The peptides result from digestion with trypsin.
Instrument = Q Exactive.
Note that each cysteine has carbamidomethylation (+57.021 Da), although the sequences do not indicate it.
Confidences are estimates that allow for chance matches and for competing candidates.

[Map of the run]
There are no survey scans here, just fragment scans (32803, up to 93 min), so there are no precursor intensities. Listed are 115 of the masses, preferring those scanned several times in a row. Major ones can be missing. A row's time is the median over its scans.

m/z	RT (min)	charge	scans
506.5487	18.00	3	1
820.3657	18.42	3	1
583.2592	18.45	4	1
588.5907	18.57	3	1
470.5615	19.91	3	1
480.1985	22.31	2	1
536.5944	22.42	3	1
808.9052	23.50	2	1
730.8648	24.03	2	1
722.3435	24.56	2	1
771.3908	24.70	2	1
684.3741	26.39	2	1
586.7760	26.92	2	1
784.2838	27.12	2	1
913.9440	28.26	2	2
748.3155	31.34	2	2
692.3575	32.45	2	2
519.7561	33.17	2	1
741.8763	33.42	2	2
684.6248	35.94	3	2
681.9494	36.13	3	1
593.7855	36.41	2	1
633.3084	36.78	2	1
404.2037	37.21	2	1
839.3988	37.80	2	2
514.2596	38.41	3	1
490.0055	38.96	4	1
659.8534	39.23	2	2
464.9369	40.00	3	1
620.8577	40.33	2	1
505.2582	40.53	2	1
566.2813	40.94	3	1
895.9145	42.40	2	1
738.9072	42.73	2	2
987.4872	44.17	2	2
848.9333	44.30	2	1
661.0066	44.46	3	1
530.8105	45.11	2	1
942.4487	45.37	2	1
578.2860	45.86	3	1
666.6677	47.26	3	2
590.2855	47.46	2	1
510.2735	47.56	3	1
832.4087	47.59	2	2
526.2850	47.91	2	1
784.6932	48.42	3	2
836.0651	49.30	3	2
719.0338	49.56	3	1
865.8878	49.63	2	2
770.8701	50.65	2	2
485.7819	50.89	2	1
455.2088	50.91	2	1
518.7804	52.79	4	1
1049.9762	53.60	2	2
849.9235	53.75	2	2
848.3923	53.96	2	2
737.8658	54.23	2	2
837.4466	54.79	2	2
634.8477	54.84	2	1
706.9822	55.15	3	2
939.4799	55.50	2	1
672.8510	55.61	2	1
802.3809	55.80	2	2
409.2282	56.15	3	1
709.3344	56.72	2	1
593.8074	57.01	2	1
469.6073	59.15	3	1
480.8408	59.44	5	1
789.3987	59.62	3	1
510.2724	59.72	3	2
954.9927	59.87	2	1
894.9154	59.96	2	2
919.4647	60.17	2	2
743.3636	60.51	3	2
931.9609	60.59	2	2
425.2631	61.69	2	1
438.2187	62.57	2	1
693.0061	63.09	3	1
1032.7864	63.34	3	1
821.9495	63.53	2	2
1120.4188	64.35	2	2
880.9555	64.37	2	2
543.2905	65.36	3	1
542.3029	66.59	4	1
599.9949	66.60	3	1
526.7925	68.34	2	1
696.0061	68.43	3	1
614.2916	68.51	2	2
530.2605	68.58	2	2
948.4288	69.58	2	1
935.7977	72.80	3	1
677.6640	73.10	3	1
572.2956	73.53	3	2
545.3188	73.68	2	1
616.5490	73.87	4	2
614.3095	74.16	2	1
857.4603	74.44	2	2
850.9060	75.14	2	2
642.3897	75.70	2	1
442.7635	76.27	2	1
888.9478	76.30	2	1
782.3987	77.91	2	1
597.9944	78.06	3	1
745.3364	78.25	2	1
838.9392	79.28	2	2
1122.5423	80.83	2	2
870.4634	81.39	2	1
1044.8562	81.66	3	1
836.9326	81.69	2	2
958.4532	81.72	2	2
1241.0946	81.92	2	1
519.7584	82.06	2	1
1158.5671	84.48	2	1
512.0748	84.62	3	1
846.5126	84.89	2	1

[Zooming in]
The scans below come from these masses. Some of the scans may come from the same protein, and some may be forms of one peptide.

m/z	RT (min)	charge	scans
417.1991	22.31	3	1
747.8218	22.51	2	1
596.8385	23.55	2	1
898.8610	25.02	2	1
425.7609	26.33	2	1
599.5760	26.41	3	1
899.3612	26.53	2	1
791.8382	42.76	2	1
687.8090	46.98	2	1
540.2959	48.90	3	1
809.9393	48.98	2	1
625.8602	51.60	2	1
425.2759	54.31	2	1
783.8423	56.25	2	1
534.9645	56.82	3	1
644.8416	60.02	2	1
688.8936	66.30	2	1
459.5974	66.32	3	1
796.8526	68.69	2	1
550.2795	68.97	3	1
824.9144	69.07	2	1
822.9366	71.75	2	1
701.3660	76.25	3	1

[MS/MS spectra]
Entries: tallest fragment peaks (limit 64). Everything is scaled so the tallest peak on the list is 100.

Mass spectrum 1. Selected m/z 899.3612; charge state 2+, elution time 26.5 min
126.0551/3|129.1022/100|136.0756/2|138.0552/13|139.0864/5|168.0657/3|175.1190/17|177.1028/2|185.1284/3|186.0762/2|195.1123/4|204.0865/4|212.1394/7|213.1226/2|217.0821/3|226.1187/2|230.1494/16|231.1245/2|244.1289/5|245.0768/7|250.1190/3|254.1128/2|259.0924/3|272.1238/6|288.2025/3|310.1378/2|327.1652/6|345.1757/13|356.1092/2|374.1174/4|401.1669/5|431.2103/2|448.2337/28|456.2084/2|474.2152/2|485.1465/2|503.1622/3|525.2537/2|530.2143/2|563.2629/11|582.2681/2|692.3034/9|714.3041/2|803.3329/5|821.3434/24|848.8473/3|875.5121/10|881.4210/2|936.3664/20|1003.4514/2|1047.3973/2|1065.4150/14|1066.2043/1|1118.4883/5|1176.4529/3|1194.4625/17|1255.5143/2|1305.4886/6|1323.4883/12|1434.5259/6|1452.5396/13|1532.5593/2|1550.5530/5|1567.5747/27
Assigned peaks: 175.1190 y1; 288.2025 y2; 448.2337 y3; 563.2629 y4; 692.3034 y5; 821.3434 y6; 936.3664 y7; 1065.4150 y8; 1194.4625 y9; 1323.4883 y10; 1452.5396 y11; 1567.5747 y12; 230.1494 b2; 345.1757 b3; 474.2152 b4; 431.2103 y3-NH3; 803.3329 y6-H2O; 1047.3973 y8-H2O; 1176.4529 y9-H2O; 1305.4886 y10-H2O; 1434.5259 y11-H2O; 1550.5530 y12-NH3; 212.1394 b2-H2O; 213.1226 b2-NH3; 327.1652 b3-H2O; 456.2084 b4-H2O; 217.0821 internal-DE-CO; 244.1289 internal-KD; 245.0768 internal-DE; 259.0924 internal-EE; 356.1092 internal-DEE-H2O; 374.1174 internal-DEE; 503.1622 internal-DEEE
Sequence: TKDEEEEDEEDCIR selected as M+1
Match confidence: 99%

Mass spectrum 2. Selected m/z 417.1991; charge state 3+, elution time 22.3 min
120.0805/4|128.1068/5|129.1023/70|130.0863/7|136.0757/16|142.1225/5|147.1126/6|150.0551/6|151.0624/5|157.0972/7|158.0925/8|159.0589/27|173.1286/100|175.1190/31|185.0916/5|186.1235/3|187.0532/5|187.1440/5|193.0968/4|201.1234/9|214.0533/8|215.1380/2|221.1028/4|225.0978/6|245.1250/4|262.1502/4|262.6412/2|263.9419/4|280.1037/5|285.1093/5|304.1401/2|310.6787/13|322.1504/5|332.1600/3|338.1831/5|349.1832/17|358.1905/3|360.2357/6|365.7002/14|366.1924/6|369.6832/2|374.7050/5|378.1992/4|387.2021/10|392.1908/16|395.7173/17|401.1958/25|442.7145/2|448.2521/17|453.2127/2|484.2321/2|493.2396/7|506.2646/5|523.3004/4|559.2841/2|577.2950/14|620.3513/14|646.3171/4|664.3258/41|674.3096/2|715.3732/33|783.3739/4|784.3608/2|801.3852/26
Assigned peaks: 175.1190 y1; 262.1502 y2; 349.1832 y3; 448.2521 y4; 577.2950 y5; 664.3258 y6; 801.3852 y7; 401.1958 y7++; 201.1234 b2; 158.0925 y1-NH3; 245.1250 y2-NH3; 332.1600 y3-NH3; 559.2841 y5-H2O; 646.3171 y6-H2O; 783.3739 y7-H2O; 784.3608 y7-NH3; 392.1908 y7-H2O++; 173.1286 a2; 187.1440 internal-LT-CO; 215.1380 internal-LT; 225.0978 internal-HS; 453.2127 internal-HSEV
Sequence: SLTM(+15.99)HSEVSSR
Match confidence: 99%

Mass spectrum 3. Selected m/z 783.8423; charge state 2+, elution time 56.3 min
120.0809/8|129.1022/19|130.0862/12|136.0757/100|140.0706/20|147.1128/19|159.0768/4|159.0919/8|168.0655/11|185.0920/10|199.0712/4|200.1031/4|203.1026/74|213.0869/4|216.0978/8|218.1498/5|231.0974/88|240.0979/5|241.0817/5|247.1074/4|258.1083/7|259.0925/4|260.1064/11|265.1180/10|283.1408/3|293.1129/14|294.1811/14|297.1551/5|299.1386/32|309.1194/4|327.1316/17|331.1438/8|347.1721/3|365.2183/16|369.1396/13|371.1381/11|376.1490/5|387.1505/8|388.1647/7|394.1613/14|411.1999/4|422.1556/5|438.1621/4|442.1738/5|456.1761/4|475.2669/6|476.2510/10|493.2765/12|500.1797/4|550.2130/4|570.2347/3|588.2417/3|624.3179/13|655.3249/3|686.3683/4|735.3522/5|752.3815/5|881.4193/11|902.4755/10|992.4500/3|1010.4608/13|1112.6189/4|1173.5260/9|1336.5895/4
Assigned peaks: 147.1128 y1; 294.1811 y2; 365.2183 y3; 493.2765 y4; 624.3179 y5; 752.3815 y6; 881.4193 y7; 1010.4608 y8; 1173.5260 y9; 1336.5895 y10; 231.0974 b2; 394.1613 b3; 129.1022 y1-H2O; 130.0862 y1-NH3; 475.2669 y4-H2O; 476.2510 y4-NH3; 735.3522 y6-NH3; 992.4500 y8-H2O; 213.0869 b2-H2O; 376.1490 b3-H2O; 203.1026 a2; 200.1031 internal-QA; 240.0979 internal-EQ-H2O; 241.0817 internal-EE-H2O; 258.1083 internal-EQ; 259.0925 internal-EE; 260.1064 internal-QM; 265.1180 internal-EY-CO; 293.1129 internal-EY; 299.1386 internal-YY-CO; 327.1316 internal-YY; 331.1438 internal-MQA; 347.1721 internal-QAF; 369.1396 internal-EEQ-H2O; 387.1505 internal-EEQ; 388.1647 internal-QMQ; 422.1556 internal-YEE; 456.1761 internal-EYY; 550.2130 internal-YEEQ; 120.0809 imm F; 136.0757 imm Y
Sequence: TEYYEEQMQAFK
Match confidence: 99%

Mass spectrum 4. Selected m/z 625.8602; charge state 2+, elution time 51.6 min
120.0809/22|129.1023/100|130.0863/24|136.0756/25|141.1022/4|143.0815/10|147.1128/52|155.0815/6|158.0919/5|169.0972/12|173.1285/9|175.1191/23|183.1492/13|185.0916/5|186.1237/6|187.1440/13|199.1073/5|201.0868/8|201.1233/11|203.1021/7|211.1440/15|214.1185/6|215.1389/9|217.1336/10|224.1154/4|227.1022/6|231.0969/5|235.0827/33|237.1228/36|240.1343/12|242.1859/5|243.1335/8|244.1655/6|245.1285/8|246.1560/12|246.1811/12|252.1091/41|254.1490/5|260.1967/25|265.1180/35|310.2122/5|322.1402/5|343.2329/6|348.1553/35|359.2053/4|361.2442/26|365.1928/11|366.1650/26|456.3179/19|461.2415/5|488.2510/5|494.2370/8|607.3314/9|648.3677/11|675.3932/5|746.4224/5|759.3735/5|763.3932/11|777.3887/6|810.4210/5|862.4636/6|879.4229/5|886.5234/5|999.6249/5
Assigned peaks: 147.1128 y1; 246.1811 y2; 456.3179 y4; 886.5234 y8; 252.1091 b2; 365.1928 b3; 494.2370 b4; 129.1023 y1-H2O; 130.0863 y1-NH3; 235.0827 b2-NH3; 777.3887 b7-H2O; 224.1154 a2; 310.2122 internal-PLV
Sequence: NHLELSTPLVK
Match confidence: 99%

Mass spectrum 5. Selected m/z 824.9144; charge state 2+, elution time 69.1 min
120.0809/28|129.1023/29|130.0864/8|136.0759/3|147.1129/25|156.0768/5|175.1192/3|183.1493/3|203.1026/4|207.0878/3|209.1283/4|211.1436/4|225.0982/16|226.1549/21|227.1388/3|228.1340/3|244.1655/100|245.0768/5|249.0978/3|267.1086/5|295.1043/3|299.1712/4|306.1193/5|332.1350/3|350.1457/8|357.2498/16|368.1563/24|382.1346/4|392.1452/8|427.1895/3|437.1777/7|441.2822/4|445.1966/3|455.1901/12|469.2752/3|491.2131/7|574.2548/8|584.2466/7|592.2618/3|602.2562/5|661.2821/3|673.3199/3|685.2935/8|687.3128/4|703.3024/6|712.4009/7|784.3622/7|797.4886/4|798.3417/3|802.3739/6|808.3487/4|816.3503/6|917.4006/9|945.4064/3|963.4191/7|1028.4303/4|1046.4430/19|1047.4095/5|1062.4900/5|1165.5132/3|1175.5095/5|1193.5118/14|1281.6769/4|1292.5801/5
Assigned peaks: 147.1129 y1; 244.1655 y2; 357.2498 y3; 1281.6769 y11; 368.1563 b3; 455.1901 b4; 602.2562 b5; 703.3024 b6; 802.3739 b7; 917.4006 b8; 1046.4430 b9; 1193.5118 b10; 1292.5801 b11; 129.1023 y1-H2O; 130.0864 y1-NH3; 226.1549 y2-H2O; 227.1388 y2-NH3; 350.1457 b3-H2O; 437.1777 b4-H2O; 584.2466 b5-H2O; 685.2935 b6-H2O; 784.3622 b7-H2O; 1028.4303 b9-H2O; 1175.5095 b10-H2O; 203.1026 a2; 1165.5132 a10; 183.1493 internal-LP-CO; 207.0878 internal-HS-H2O; 211.1436 internal-LP; 225.0982 internal-HS; 245.0768 internal-DE; 249.0978 internal-EH-H2O; 267.1086 internal-EH; 392.1452 internal-DEF; 445.1966 internal-TVDE; 491.2131 internal-VDEF; 120.0809 imm F
Sequence: TEHSFTVDEFVLPK
Match confidence: 99%

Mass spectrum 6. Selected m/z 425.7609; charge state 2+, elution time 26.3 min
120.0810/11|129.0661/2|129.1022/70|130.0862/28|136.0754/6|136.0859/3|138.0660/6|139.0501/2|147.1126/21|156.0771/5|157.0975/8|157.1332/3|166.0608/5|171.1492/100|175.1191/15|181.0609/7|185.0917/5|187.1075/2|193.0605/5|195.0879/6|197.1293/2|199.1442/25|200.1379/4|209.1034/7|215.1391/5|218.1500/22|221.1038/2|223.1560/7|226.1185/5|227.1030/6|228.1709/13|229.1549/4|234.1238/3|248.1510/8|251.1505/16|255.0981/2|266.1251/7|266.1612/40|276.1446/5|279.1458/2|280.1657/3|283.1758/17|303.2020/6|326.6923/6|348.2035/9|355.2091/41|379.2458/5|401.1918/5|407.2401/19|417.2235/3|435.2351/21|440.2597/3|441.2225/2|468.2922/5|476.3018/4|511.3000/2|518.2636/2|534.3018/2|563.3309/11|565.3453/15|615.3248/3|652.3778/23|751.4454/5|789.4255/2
Assigned peaks: 218.1500 y2; 355.2091 y3; 468.2922 y4; 565.3453 y5; 283.1758 y5++; 652.3778 y6; 326.6923 y6++; 751.4454 y7; 199.1442 b2; 200.1379 y2-H2O; 171.1492 a2; 348.2035 internal-PLH; 379.2458 internal-LHK; 435.2351 internal-SPLH
Sequence: VVSPLHKA
Match confidence: 99%

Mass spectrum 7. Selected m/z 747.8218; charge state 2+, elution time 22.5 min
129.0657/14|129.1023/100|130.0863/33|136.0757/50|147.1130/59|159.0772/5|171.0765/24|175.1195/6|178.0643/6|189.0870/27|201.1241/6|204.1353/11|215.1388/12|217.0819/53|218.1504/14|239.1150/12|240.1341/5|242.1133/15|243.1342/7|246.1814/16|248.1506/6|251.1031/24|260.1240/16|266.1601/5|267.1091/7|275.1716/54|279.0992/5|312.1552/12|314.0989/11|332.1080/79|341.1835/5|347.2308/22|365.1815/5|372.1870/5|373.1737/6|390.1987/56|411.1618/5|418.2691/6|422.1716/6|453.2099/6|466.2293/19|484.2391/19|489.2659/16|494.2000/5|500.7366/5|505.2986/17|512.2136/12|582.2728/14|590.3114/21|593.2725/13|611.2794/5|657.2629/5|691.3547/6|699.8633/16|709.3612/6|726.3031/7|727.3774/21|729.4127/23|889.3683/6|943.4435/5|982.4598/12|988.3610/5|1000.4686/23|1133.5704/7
Assigned peaks: 147.1130 y1; 218.1504 y2; 275.1716 y3; 390.1987 y4; 489.2659 y5; 590.3114 y6; 727.3774 y7; 943.4435 y9; 1000.4686 y10; 500.7366 y10++; 582.2728 y11++; 217.0819 b2; 332.1080 b3; 129.1023 y1-H2O; 130.0863 y1-NH3; 201.1241 y2-NH3; 372.1870 y4-H2O; 373.1737 y4-NH3; 709.3612 y7-H2O; 982.4598 y10-H2O; 314.0989 b3-H2O; 988.3610 b9-H2O; 189.0870 a2; 129.0657 internal-GA; 239.1150 internal-HT; 251.1031 internal-DY-CO; 267.1091 internal-EH; 279.0992 internal-DY; 411.1618 internal-GSEH; 453.2099 internal-HTVD; 136.0757 imm Y
Sequence: TDDYGSEHTVDGAK
Match confidence: 99%

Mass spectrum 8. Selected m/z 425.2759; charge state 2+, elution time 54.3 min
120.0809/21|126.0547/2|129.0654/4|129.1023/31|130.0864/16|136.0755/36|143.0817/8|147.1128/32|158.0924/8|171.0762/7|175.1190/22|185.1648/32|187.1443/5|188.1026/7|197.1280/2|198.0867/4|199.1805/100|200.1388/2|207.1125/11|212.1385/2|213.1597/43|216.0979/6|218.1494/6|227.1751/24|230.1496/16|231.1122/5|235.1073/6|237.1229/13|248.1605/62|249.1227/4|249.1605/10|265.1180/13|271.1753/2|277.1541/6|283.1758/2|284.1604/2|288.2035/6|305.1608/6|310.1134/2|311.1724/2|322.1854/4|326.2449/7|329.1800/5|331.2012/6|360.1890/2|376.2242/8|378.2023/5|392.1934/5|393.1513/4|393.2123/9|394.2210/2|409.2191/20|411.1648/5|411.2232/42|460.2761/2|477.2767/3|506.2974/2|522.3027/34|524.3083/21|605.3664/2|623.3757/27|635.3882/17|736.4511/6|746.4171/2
Assigned peaks: 147.1128 y1; 248.1605 y2; 411.2232 y3; 524.3083 y4; 623.3757 y5; 227.1751 b2; 326.2449 b3; 129.1023 y1-H2O; 130.0864 y1-NH3; 230.1496 y2-H2O; 393.2123 y3-H2O; 506.2974 y4-H2O; 605.3664 y5-H2O; 199.1805 a2; 185.1648 internal-IV-CO; 213.1597 internal-IV; 237.1229 internal-YT-CO; 249.1605 internal-LY-CO; 265.1180 internal-YT; 277.1541 internal-LY; 360.1890 internal-LYT-H2O; 376.2242 internal-VLY; 378.2023 internal-LYT; 136.0755 imm Y
Sequence: LIVLYTK
Match confidence: 99%
Looks chimeric with: NTLISFR, 2+, precursor 425.74. Ions: 175.1190 y1; 216.0979 b2; 322.1854 y2; 329.1800 b3; 409.2191 y3; 522.3027 y4; 635.3882 y5

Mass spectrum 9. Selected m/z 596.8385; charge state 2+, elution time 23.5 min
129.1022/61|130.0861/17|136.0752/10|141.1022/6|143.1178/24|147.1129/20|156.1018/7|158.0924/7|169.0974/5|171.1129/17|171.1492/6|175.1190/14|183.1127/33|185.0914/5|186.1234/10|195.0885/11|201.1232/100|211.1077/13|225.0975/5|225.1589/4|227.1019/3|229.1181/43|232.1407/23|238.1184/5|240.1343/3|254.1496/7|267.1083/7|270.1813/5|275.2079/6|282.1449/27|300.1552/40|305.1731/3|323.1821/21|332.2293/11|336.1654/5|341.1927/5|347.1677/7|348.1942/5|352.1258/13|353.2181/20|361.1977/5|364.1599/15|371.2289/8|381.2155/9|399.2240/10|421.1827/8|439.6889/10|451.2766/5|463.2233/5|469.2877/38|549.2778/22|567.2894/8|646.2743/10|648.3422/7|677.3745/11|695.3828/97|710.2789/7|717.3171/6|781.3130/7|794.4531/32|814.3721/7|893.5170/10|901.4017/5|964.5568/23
Assigned peaks: 147.1129 y1; 275.2079 y2; 332.2293 y3; 469.2877 y4; 695.3828 y6; 348.1942 y6++; 794.4531 y7; 893.5170 y8; 964.5568 y9; 229.1181 b2; 300.1552 b3; 399.2240 b4; 129.1022 y1-H2O; 130.0861 y1-NH3; 451.2766 y4-H2O; 677.3745 y6-H2O; 211.1077 b2-H2O; 282.1449 b3-H2O; 381.2155 b4-H2O; 201.1232 a2; 371.2289 a4; 143.1178 internal-VA-CO; 171.1129 internal-VA; 186.1234 internal-GK; 195.0885 internal-HG; 227.1019 internal-PE; 267.1083 internal-EH; 270.1813 internal-VAV; 323.1821 internal-HGK; 364.1599 internal-PEH; 421.1827 internal-PEHG; 549.2778 internal-PEHGK
Sequence: EVAVVPEHGKK
Match confidence: 99%

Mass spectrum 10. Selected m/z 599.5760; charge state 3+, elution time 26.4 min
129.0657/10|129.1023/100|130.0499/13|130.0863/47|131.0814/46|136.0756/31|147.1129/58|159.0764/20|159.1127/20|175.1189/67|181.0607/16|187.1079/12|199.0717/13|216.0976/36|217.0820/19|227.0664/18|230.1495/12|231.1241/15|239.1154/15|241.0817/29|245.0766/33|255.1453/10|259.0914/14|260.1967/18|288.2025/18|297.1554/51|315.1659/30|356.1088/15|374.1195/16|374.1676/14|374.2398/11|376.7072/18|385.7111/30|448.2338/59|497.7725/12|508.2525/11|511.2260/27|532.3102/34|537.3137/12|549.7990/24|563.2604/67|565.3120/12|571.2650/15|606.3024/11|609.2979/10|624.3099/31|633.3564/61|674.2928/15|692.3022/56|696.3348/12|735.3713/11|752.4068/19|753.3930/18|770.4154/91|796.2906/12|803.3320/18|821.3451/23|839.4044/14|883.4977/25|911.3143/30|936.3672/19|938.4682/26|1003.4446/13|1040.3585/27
Assigned peaks: 175.1189 y1; 288.2025 y2; 448.2338 y3; 563.2604 y4; 692.3022 y5; 821.3451 y6; 936.3672 y7; 230.1495 b2; 674.2928 y5-H2O; 803.3320 y6-H2O; 356.1088 internal-DEE-H2O; 374.1195 internal-DEE
Sequence: TKDEEEEDEEDCIR
Match confidence: 99%

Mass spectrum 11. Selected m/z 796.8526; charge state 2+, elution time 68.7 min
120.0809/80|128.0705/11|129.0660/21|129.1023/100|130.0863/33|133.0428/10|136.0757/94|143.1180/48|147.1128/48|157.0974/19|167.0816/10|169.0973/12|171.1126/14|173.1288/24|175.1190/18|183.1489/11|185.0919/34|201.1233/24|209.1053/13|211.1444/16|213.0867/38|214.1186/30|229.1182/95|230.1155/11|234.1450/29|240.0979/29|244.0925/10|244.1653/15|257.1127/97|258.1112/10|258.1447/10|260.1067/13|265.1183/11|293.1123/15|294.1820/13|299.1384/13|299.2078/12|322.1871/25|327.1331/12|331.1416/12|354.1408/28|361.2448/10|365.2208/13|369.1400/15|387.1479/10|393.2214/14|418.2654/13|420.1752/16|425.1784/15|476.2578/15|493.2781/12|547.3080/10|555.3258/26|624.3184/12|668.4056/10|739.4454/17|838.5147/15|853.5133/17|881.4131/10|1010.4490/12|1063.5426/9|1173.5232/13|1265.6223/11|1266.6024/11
Relative to scan 3, the neutral mass is about 26.02 Da heavier. Recurring here: scan 3's y1, y2, y3, y4, y5, y7, y8 and y9. Shifted by that mass: that scan's b2 to 257.1127, b3 to 420.1752.
Assigned peaks: 147.1128 y1; 294.1820 y2; 365.2208 y3; 493.2781 y4; 624.3184 y5; 881.4131 y7; 1010.4490 y8; 1173.5232 y9; 128.0705 b1; 257.1127 b2; 420.1752 b3; 129.1023 y1-H2O; 130.0863 y1-NH3; 476.2578 y4-NH3; 229.1182 a2; 331.1416 internal-MQA; 369.1400 internal-EEQ-H2O; 387.1479 internal-EEQ; 120.0809 imm F; 136.0757 imm Y
Sequence: (+26.02)-TEYYEEQMQAFK
Match confidence: 85%

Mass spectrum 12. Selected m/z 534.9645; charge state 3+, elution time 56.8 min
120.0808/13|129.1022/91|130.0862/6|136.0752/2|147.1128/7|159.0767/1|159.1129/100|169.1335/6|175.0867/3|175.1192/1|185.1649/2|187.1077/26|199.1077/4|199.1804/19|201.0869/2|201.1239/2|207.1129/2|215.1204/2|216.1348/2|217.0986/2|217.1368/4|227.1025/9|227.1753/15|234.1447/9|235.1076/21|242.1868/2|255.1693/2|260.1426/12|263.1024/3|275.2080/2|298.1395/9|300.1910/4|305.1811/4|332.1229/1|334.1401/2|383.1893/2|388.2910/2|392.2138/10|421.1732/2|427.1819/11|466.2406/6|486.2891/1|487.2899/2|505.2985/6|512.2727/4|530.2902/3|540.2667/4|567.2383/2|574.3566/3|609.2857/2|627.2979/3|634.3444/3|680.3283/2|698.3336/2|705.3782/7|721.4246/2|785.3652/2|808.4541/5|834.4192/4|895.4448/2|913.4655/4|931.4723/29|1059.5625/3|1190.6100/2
Assigned peaks: 147.1128 y1; 234.1447 y2; 305.1811 y3; 392.2138 y4; 505.2985 y5; 634.3444 y6; 705.3782 y7; 834.4192 y8; 931.4723 y9; 466.2406 y9++; 1059.5625 y10; 530.2902 y10++; 1190.6100 y11; 187.1077 b2; 300.1910 b3; 129.1022 y1-H2O; 130.0862 y1-NH3; 216.1348 y2-H2O; 487.2899 y5-H2O; 913.4655 y9-H2O; 159.1129 a2; 159.0767 internal-SA; 199.1077 internal-PE-CO; 199.1804 internal-LL-CO; 201.0869 internal-EA; 201.1239 internal-LS; 227.1025 internal-PE; 227.1753 internal-LL; 260.1426 internal-MK; 298.1395 internal-PEA; 427.1819 internal-PEAE; 540.2667 internal-PEAEL; 627.2979 internal-PEAELS
Sequence: SVLLMKPEAELSASK
Match confidence: 99%

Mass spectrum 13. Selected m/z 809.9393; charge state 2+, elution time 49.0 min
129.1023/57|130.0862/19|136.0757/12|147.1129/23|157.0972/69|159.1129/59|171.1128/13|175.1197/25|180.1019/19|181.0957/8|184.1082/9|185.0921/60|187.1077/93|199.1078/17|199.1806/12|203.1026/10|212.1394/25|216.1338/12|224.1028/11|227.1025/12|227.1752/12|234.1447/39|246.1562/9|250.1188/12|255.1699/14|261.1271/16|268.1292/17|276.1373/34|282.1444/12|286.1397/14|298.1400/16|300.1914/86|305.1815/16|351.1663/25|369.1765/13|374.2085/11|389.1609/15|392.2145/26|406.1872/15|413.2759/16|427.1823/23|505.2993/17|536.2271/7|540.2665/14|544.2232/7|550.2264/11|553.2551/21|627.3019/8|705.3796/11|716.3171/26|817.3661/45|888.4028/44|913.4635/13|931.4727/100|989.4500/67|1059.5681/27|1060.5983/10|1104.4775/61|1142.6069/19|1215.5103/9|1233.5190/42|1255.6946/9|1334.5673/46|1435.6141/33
Relative to scan 12, this peptide measures about 15.99 Da heavier. The peaks in common include scan 12's y1, y2, y3, y4, y5, y7, y9 and y10.
Assigned peaks: 147.1129 y1; 234.1447 y2; 305.1815 y3; 392.2145 y4; 505.2993 y5; 705.3796 y7; 931.4727 y9; 1059.5681 y10; 187.1077 b2; 300.1914 b3; 413.2759 b4; 129.1023 y1-H2O; 130.0862 y1-NH3; 216.1338 y2-H2O; 913.4635 y9-H2O; 1142.6069 y11-CH4SO; 1255.6946 y12-CH4SO; 159.1129 a2; 298.1400 internal-PEA; 374.2085 internal-LLM(+15.99); 427.1823 internal-PEAE; 540.2665 internal-PEAEL; 627.3019 internal-PEAELS
Sequence: SVLLM(+15.99)KPEAELSASK
Match confidence: 99%

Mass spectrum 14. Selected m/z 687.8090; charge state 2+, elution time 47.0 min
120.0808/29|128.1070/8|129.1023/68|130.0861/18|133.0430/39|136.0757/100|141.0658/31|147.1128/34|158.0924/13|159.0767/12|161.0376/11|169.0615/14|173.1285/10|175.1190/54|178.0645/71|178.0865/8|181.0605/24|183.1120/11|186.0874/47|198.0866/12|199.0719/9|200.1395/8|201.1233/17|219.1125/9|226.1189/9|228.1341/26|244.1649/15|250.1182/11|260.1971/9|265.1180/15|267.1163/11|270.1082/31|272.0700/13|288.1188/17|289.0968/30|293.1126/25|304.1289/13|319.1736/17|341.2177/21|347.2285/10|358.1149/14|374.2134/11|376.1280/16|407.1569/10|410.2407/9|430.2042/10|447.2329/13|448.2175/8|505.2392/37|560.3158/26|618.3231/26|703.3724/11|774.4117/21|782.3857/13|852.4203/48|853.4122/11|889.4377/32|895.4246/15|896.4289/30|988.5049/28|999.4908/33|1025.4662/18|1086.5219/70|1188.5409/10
Assigned peaks: 175.1190 y1; 319.1736 y3; 447.2329 y4; 560.3158 y5; 852.4203 y7; 999.4908 y8; 1086.5219 y9; 289.0968 b2; 376.1280 b3; 158.0924 y1-NH3; 430.2042 y4-NH3; 272.0700 b2-NH3; 358.1149 b3-H2O; 133.0430 a1; 120.0808 imm F; 136.0757 imm Y
Sequence: CQSFYELQGSR
Match confidence: 99%

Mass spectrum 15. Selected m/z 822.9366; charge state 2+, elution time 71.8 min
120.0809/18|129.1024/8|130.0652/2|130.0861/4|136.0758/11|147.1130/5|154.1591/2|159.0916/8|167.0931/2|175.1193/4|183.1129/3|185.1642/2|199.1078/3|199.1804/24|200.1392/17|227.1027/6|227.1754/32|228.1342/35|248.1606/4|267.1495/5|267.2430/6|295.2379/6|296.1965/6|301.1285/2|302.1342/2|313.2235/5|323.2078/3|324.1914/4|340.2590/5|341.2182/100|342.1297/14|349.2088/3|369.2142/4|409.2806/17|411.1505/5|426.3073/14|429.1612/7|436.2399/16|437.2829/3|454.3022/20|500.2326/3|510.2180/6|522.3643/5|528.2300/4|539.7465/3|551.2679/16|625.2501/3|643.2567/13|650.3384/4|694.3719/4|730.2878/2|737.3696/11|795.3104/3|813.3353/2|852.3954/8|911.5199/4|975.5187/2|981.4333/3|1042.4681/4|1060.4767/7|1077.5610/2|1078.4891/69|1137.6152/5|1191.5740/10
Assigned peaks: 147.1130 y1; 248.1606 y2; 349.2088 y3; 436.2399 y4; 551.2679 y5; 650.3384 y6; 737.3696 y7; 852.3954 y8; 981.4333 y9; 1078.4891 y10; 539.7465 y10++; 1191.5740 y11; 227.1754 b2; 341.2182 b3; 454.3022 b4; 129.1024 y1-H2O; 130.0861 y1-NH3; 1060.4767 y10-H2O; 323.2078 b3-H2O; 324.1914 b3-NH3; 199.1804 a2; 313.2235 a3; 426.3073 a4; 199.1078 internal-PE-CO; 200.1392 internal-LN-CO; 227.1027 internal-PE; 228.1342 internal-LN; 302.1342 internal-DSV; 342.1297 internal-PED; 429.1612 internal-PEDS; 528.2300 internal-PEDSV; 643.2567 internal-PEDSVD
Sequence: ILNLLPEDSVDSTTK
Match confidence: 99%

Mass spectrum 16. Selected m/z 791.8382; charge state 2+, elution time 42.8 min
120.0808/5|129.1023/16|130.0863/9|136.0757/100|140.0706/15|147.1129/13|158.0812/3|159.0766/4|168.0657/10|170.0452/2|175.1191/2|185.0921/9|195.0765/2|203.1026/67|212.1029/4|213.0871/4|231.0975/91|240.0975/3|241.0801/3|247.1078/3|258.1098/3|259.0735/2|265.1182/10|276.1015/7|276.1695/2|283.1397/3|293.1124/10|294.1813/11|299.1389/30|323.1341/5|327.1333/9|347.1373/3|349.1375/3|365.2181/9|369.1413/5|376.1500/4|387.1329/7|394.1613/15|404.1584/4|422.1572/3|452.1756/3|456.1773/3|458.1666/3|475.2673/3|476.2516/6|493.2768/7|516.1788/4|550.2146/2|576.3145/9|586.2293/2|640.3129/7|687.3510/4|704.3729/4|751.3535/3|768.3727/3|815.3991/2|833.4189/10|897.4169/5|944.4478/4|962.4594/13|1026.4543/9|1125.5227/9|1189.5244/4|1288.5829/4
Compared with scan 3, the neutral mass is about 15.99 Da heavier. Recurring here: that scan's b2, b3, y1, y2, y3 and y4. Shifted by that mass: scan 3's y5 to 640.3129, y6 to 768.3727, y7 to 897.4169, y8 to 1026.4543, y9 to 1189.5244.
Assigned peaks: 147.1129 y1; 294.1813 y2; 365.2181 y3; 493.2768 y4; 640.3129 y5; 768.3727 y6; 897.4169 y7; 1026.4543 y8; 1189.5244 y9; 231.0975 b2; 394.1613 b3; 129.1023 y1-H2O; 130.0863 y1-NH3; 276.1695 y2-H2O; 475.2673 y4-H2O; 476.2516 y4-NH3; 576.3145 y5-CH4SO; 704.3729 y6-CH4SO; 833.4189 y7-CH4SO; 962.4594 y8-CH4SO; 1125.5227 y9-CH4SO; 1288.5829 y10-CH4SO; 213.0871 b2-H2O; 376.1500 b3-H2O; 203.1026 a2; 240.0975 internal-EQ-H2O; 258.1098 internal-EQ; 265.1182 internal-EY-CO; 276.1015 internal-QM(+15.99); 293.1124 internal-EY; 299.1389 internal-YY-CO; 327.1333 internal-YY; 347.1373 internal-M(+15.99)QA; 404.1584 internal-QM(+15.99)Q; 422.1572 internal-YEE; 456.1773 internal-EYY; 550.2146 internal-YEEQ; 120.0808 imm F; 136.0757 imm Y
Sequence: TEYYEEQM(+15.99)QAFK
Match confidence: 99%

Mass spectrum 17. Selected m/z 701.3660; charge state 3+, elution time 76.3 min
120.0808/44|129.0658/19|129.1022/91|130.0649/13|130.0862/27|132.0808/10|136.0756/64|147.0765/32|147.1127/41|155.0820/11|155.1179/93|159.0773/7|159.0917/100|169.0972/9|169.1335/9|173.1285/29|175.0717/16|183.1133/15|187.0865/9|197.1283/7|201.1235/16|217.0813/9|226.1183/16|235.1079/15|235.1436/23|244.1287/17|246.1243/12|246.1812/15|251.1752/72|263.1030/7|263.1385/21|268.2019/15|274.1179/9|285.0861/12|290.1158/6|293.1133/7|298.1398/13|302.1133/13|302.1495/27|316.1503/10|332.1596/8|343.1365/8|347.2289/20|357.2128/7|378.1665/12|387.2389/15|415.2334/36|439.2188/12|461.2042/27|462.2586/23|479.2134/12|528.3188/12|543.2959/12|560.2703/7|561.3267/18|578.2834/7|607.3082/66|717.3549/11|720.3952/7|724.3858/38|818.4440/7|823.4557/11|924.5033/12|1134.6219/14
Assigned peaks: 147.1127 y1; 246.1812 y2; 347.2289 y3; 462.2586 y4; 561.3267 y5; 724.3858 y6; 823.4557 y7; 924.5033 y8; 175.0717 b2; 717.3549 b6; 129.1022 y1-H2O; 130.0862 y1-NH3; 343.1365 b3-H2O; 147.0765 a2; 298.1398 internal-VDT-H2O; 316.1503 internal-VDT; 357.2128 internal-DKI; 378.1665 internal-YVD; 479.2134 internal-YVDT; 543.2959 internal-WDKI; 120.0808 imm F; 136.0756 imm Y; 159.0917 imm W
Sequence: SSWDKIKDFATVYVDTVK
Match confidence: 99%

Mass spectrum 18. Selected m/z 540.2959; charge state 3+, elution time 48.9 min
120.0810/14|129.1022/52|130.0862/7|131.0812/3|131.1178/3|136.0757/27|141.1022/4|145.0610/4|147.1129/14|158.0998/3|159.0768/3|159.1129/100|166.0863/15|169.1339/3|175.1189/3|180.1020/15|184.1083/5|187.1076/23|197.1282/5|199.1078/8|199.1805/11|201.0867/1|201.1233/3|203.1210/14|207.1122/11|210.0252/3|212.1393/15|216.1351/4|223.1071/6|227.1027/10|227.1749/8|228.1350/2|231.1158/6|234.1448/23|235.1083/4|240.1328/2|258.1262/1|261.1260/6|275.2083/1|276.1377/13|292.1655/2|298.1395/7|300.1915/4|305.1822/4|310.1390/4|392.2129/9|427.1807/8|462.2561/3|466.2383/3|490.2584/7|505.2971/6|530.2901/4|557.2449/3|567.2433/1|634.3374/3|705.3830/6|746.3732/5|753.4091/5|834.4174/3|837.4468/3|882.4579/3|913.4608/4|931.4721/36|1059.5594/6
Same neutral mass as scan 13, at another charge and at about the same time. Recurring here: that scan's y1, y2, y3, y4, y5, y7, y9 and y10.
Assigned peaks: 147.1129 y1; 234.1448 y2; 305.1822 y3; 392.2129 y4; 505.2971 y5; 634.3374 y6; 705.3830 y7; 834.4174 y8; 931.4721 y9; 466.2383 y9++; 1059.5594 y10; 530.2901 y10++; 187.1076 b2; 300.1915 b3; 129.1022 y1-H2O; 130.0862 y1-NH3; 216.1351 y2-H2O; 913.4608 y9-H2O; 159.1129 a2; 131.0812 internal-SA-CO; 159.0768 internal-SA; 199.1078 internal-PE-CO; 199.1805 internal-LL-CO; 201.0867 internal-EA; 201.1233 internal-LS; 227.1027 internal-PE; 227.1749 internal-LL; 261.1260 internal-LM(+15.99); 276.1377 internal-M(+15.99)K; 298.1395 internal-PEA; 427.1807 internal-PEAE
Sequence: SVLLM(+15.99)KPEAELSASK
Match confidence: 99%

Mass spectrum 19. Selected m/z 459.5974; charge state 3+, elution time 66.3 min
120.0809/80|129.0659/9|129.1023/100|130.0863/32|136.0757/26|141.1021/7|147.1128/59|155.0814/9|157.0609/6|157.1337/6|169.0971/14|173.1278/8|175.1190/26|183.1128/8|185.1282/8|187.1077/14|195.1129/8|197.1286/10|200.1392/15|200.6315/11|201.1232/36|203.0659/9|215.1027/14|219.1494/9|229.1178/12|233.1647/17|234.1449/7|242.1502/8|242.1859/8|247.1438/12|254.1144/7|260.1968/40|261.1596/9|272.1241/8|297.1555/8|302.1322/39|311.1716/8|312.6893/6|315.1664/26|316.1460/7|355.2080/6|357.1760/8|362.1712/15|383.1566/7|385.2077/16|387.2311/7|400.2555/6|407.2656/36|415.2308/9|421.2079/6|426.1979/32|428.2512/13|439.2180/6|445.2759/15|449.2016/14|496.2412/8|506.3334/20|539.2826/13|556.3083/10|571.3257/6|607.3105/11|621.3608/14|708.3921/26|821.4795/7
Assigned peaks: 147.1128 y1; 260.1968 y2; 407.2656 y3; 506.3334 y4; 621.3608 y5; 708.3921 y6; 821.4795 y7; 200.1392 b2; 315.1664 b3; 428.2512 b4; 556.3083 b5; 129.1023 y1-H2O; 130.0863 y1-NH3; 242.1859 y2-H2O; 183.1128 b2-NH3; 297.1555 b3-H2O; 539.2826 b5-NH3; 400.2555 a4; 302.1322 internal-SDV; 357.1760 internal-DLQ; 362.1712 internal-DVF; 449.2016 internal-SDVF; 120.0809 imm F
Sequence: AKDLQLSDVFLK
Match confidence: 99%

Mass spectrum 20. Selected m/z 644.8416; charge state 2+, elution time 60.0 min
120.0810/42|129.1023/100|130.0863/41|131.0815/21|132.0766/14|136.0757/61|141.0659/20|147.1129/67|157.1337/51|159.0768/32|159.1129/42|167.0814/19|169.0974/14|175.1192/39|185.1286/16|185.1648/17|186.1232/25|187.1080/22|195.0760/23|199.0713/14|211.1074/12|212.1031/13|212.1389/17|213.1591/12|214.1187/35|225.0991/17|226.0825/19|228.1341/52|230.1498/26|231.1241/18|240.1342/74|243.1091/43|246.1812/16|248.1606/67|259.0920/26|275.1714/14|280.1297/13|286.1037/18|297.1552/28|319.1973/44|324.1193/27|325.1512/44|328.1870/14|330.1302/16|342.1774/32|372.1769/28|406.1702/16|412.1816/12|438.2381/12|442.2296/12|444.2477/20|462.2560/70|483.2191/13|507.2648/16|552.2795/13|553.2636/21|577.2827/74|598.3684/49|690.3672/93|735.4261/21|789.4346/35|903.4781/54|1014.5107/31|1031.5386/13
Assigned peaks: 147.1129 y1; 248.1606 y2; 319.1973 y3; 462.2560 y4; 577.2827 y5; 690.3672 y6; 789.4346 y7; 903.4781 y8; 1031.5386 y9; 159.0768 b2; 129.1023 y1-H2O; 130.0863 y1-NH3; 444.2477 y4-H2O; 1014.5107 y9-NH3; 507.2648 y9-H2O++; 141.0659 b2-H2O; 240.1342 b3-H2O; 483.2191 b5-NH3; 131.0815 a2; 230.1498 a3; 159.1129 internal-SV-CO; 169.0974 internal-SV-H2O; 185.1648 internal-VL-CO; 186.1232 internal-NV-CO; 187.1080 internal-SV; 213.1591 internal-VL; 214.1187 internal-NV; 228.1341 internal-VQ; 243.1091 internal-QN; 259.0920 internal-DE(+14.02); 328.1870 internal-VLD; 330.1302 internal-DE(+14.02)A; 342.1774 internal-VQN; 372.1769 internal-LDE(+14.02); 442.2296 internal-NVLD
Sequence: ASVQNVLDE(+14.02)ATK
Match confidence: 90%

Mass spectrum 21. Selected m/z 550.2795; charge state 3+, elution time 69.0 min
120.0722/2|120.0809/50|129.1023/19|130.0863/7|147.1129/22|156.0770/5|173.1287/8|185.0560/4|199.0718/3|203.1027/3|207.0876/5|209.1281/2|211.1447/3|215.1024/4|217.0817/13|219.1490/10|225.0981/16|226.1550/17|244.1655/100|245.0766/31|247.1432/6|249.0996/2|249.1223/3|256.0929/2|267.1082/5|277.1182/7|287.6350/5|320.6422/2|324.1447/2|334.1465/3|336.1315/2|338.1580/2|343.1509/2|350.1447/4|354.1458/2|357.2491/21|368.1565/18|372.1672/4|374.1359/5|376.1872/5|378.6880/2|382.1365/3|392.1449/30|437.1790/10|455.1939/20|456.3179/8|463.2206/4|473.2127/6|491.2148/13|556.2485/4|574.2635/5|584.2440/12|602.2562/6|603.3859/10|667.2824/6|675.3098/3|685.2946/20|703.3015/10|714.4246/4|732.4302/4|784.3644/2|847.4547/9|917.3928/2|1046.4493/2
The same neutral mass as scan 5, at another charge and at about the same time. Shared peaks include that scan's b3, b5, b6, b8, b9, y1, y2 and y3.
Assigned peaks: 147.1129 y1; 244.1655 y2; 357.2491 y3; 456.3179 y4; 603.3859 y5; 732.4302 y6; 847.4547 y7; 368.1565 b3; 602.2562 b5; 703.3015 b6; 917.3928 b8; 1046.4493 b9; 129.1023 y1-H2O; 130.0863 y1-NH3; 226.1550 y2-H2O; 714.4246 y6-H2O; 350.1447 b3-H2O; 437.1790 b4-H2O; 584.2440 b5-H2O; 685.2946 b6-H2O; 343.1509 b6-H2O++; 784.3644 b7-H2O; 203.1027 a2; 574.2635 a5; 675.3098 a6; 207.0876 internal-HS-H2O; 211.1447 internal-LP; 215.1024 internal-VD; 217.0817 internal-DE-CO; 219.1490 internal-FV-CO; 225.0981 internal-HS; 245.0766 internal-DE; 247.1432 internal-FV; 249.0996 internal-EH-H2O; 249.1223 internal-FT; 267.1082 internal-EH; 277.1182 internal-EF; 372.1672 internal-HSF; 374.1359 internal-DEF-H2O; 376.1872 internal-EFV; 392.1449 internal-DEF; 463.2206 internal-FTVD; 473.2127 internal-HSFT; 491.2148 internal-VDEF; 120.0809 imm F
Sequence: TEHSFTVDEFVLPK
Match confidence: 99%

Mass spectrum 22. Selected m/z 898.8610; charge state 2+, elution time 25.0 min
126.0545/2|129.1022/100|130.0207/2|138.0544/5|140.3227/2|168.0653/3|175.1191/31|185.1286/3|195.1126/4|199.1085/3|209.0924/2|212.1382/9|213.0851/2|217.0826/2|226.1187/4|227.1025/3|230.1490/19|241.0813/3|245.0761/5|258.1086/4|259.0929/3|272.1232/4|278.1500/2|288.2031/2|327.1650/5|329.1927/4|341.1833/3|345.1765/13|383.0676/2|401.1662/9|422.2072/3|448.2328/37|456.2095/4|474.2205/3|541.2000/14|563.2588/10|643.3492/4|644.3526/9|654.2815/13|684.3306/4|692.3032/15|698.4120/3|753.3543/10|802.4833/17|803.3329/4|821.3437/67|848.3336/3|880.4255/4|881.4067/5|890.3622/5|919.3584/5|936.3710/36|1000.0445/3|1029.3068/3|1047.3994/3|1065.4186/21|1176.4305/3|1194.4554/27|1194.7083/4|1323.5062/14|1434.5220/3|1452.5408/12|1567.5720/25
The same neutral mass as scan 10, at another charge. The peaks in common include that scan's b2, y1, y2, y3, y4, y5, y6 and y7.
Assigned peaks: 175.1191 y1; 288.2031 y2; 448.2328 y3; 563.2588 y4; 692.3032 y5; 821.3437 y6; 936.3710 y7; 1065.4186 y8; 1194.4554 y9; 1323.5062 y10; 1452.5408 y11; 1567.5720 y12; 848.3336 y13++; 230.1490 b2; 345.1765 b3; 474.2205 b4; 803.3329 y6-H2O; 1047.3994 y8-H2O; 1434.5220 y11-H2O; 212.1382 b2-H2O; 327.1650 b3-H2O; 456.2095 b4-H2O; 217.0826 internal-DE-CO; 241.0813 internal-EE-H2O; 245.0761 internal-DE; 259.0929 internal-EE
Sequence: TKDEEEEDEEDCIR
Match confidence: 99%

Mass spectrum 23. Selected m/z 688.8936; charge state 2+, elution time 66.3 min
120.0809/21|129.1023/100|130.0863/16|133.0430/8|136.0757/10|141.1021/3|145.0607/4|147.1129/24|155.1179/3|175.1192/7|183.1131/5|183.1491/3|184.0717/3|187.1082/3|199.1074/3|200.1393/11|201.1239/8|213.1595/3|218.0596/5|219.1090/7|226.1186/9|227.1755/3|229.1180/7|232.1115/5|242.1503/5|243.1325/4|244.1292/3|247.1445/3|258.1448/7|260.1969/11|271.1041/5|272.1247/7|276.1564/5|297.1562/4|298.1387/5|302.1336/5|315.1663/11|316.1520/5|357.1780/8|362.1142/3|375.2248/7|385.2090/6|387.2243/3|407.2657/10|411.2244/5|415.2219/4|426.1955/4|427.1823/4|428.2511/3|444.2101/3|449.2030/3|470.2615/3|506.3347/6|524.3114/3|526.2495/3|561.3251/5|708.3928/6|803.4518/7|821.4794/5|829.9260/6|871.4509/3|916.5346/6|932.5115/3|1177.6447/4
The same neutral mass as scan 19, at another charge and at about the same time. Recurring here: scan 19's b3, b4, y1, y2, y3, y4, y6 and y7.
Assigned peaks: 147.1129 y1; 260.1969 y2; 407.2657 y3; 506.3347 y4; 708.3928 y6; 821.4794 y7; 1177.6447 y10; 200.1393 b2; 315.1663 b3; 428.2511 b4; 871.4509 b8; 129.1023 y1-H2O; 130.0863 y1-NH3; 932.5115 y8-NH3; 183.1131 b2-NH3; 297.1562 b3-H2O; 298.1387 b3-NH3; 411.2244 b4-NH3; 302.1336 internal-SDV; 316.1520 internal-LSD; 357.1780 internal-DLQ; 415.2219 internal-LSDV; 444.2101 internal-QLSD; 449.2030 internal-SDVF; 470.2615 internal-DLQL; 120.0809 imm F
Sequence: AKDLQLSDVFLK
Match confidence: 99%

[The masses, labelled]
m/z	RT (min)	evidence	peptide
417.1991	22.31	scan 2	SLTM(+15.99)HSEVSSR
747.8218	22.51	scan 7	TDDYGSEHTVDGAK
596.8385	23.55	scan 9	EVAVVPEHGKK
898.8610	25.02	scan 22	TKDEEEEDEEDCIR
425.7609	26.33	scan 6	VVSPLHKA
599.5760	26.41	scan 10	TKDEEEEDEEDCIR
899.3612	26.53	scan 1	TKDEEEEDEEDCIR selected as M+1
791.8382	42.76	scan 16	TEYYEEQM(+15.99)QAFK
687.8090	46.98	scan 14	CQSFYELQGSR
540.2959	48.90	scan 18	SVLLM(+15.99)KPEAELSASK
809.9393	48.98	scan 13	SVLLM(+15.99)KPEAELSASK
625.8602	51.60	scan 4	NHLELSTPLVK
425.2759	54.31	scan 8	LIVLYTK
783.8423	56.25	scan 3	TEYYEEQMQAFK
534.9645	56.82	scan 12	SVLLMKPEAELSASK
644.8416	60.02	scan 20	ASVQNVLDE(+14.02)ATK
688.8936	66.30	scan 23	AKDLQLSDVFLK
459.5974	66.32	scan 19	AKDLQLSDVFLK
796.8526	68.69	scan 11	(+26.02)-TEYYEEQMQAFK
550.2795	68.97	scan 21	TEHSFTVDEFVLPK
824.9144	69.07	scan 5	TEHSFTVDEFVLPK
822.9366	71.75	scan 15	ILNLLPEDSVDSTTK
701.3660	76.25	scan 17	SSWDKIKDFATVYVDTVK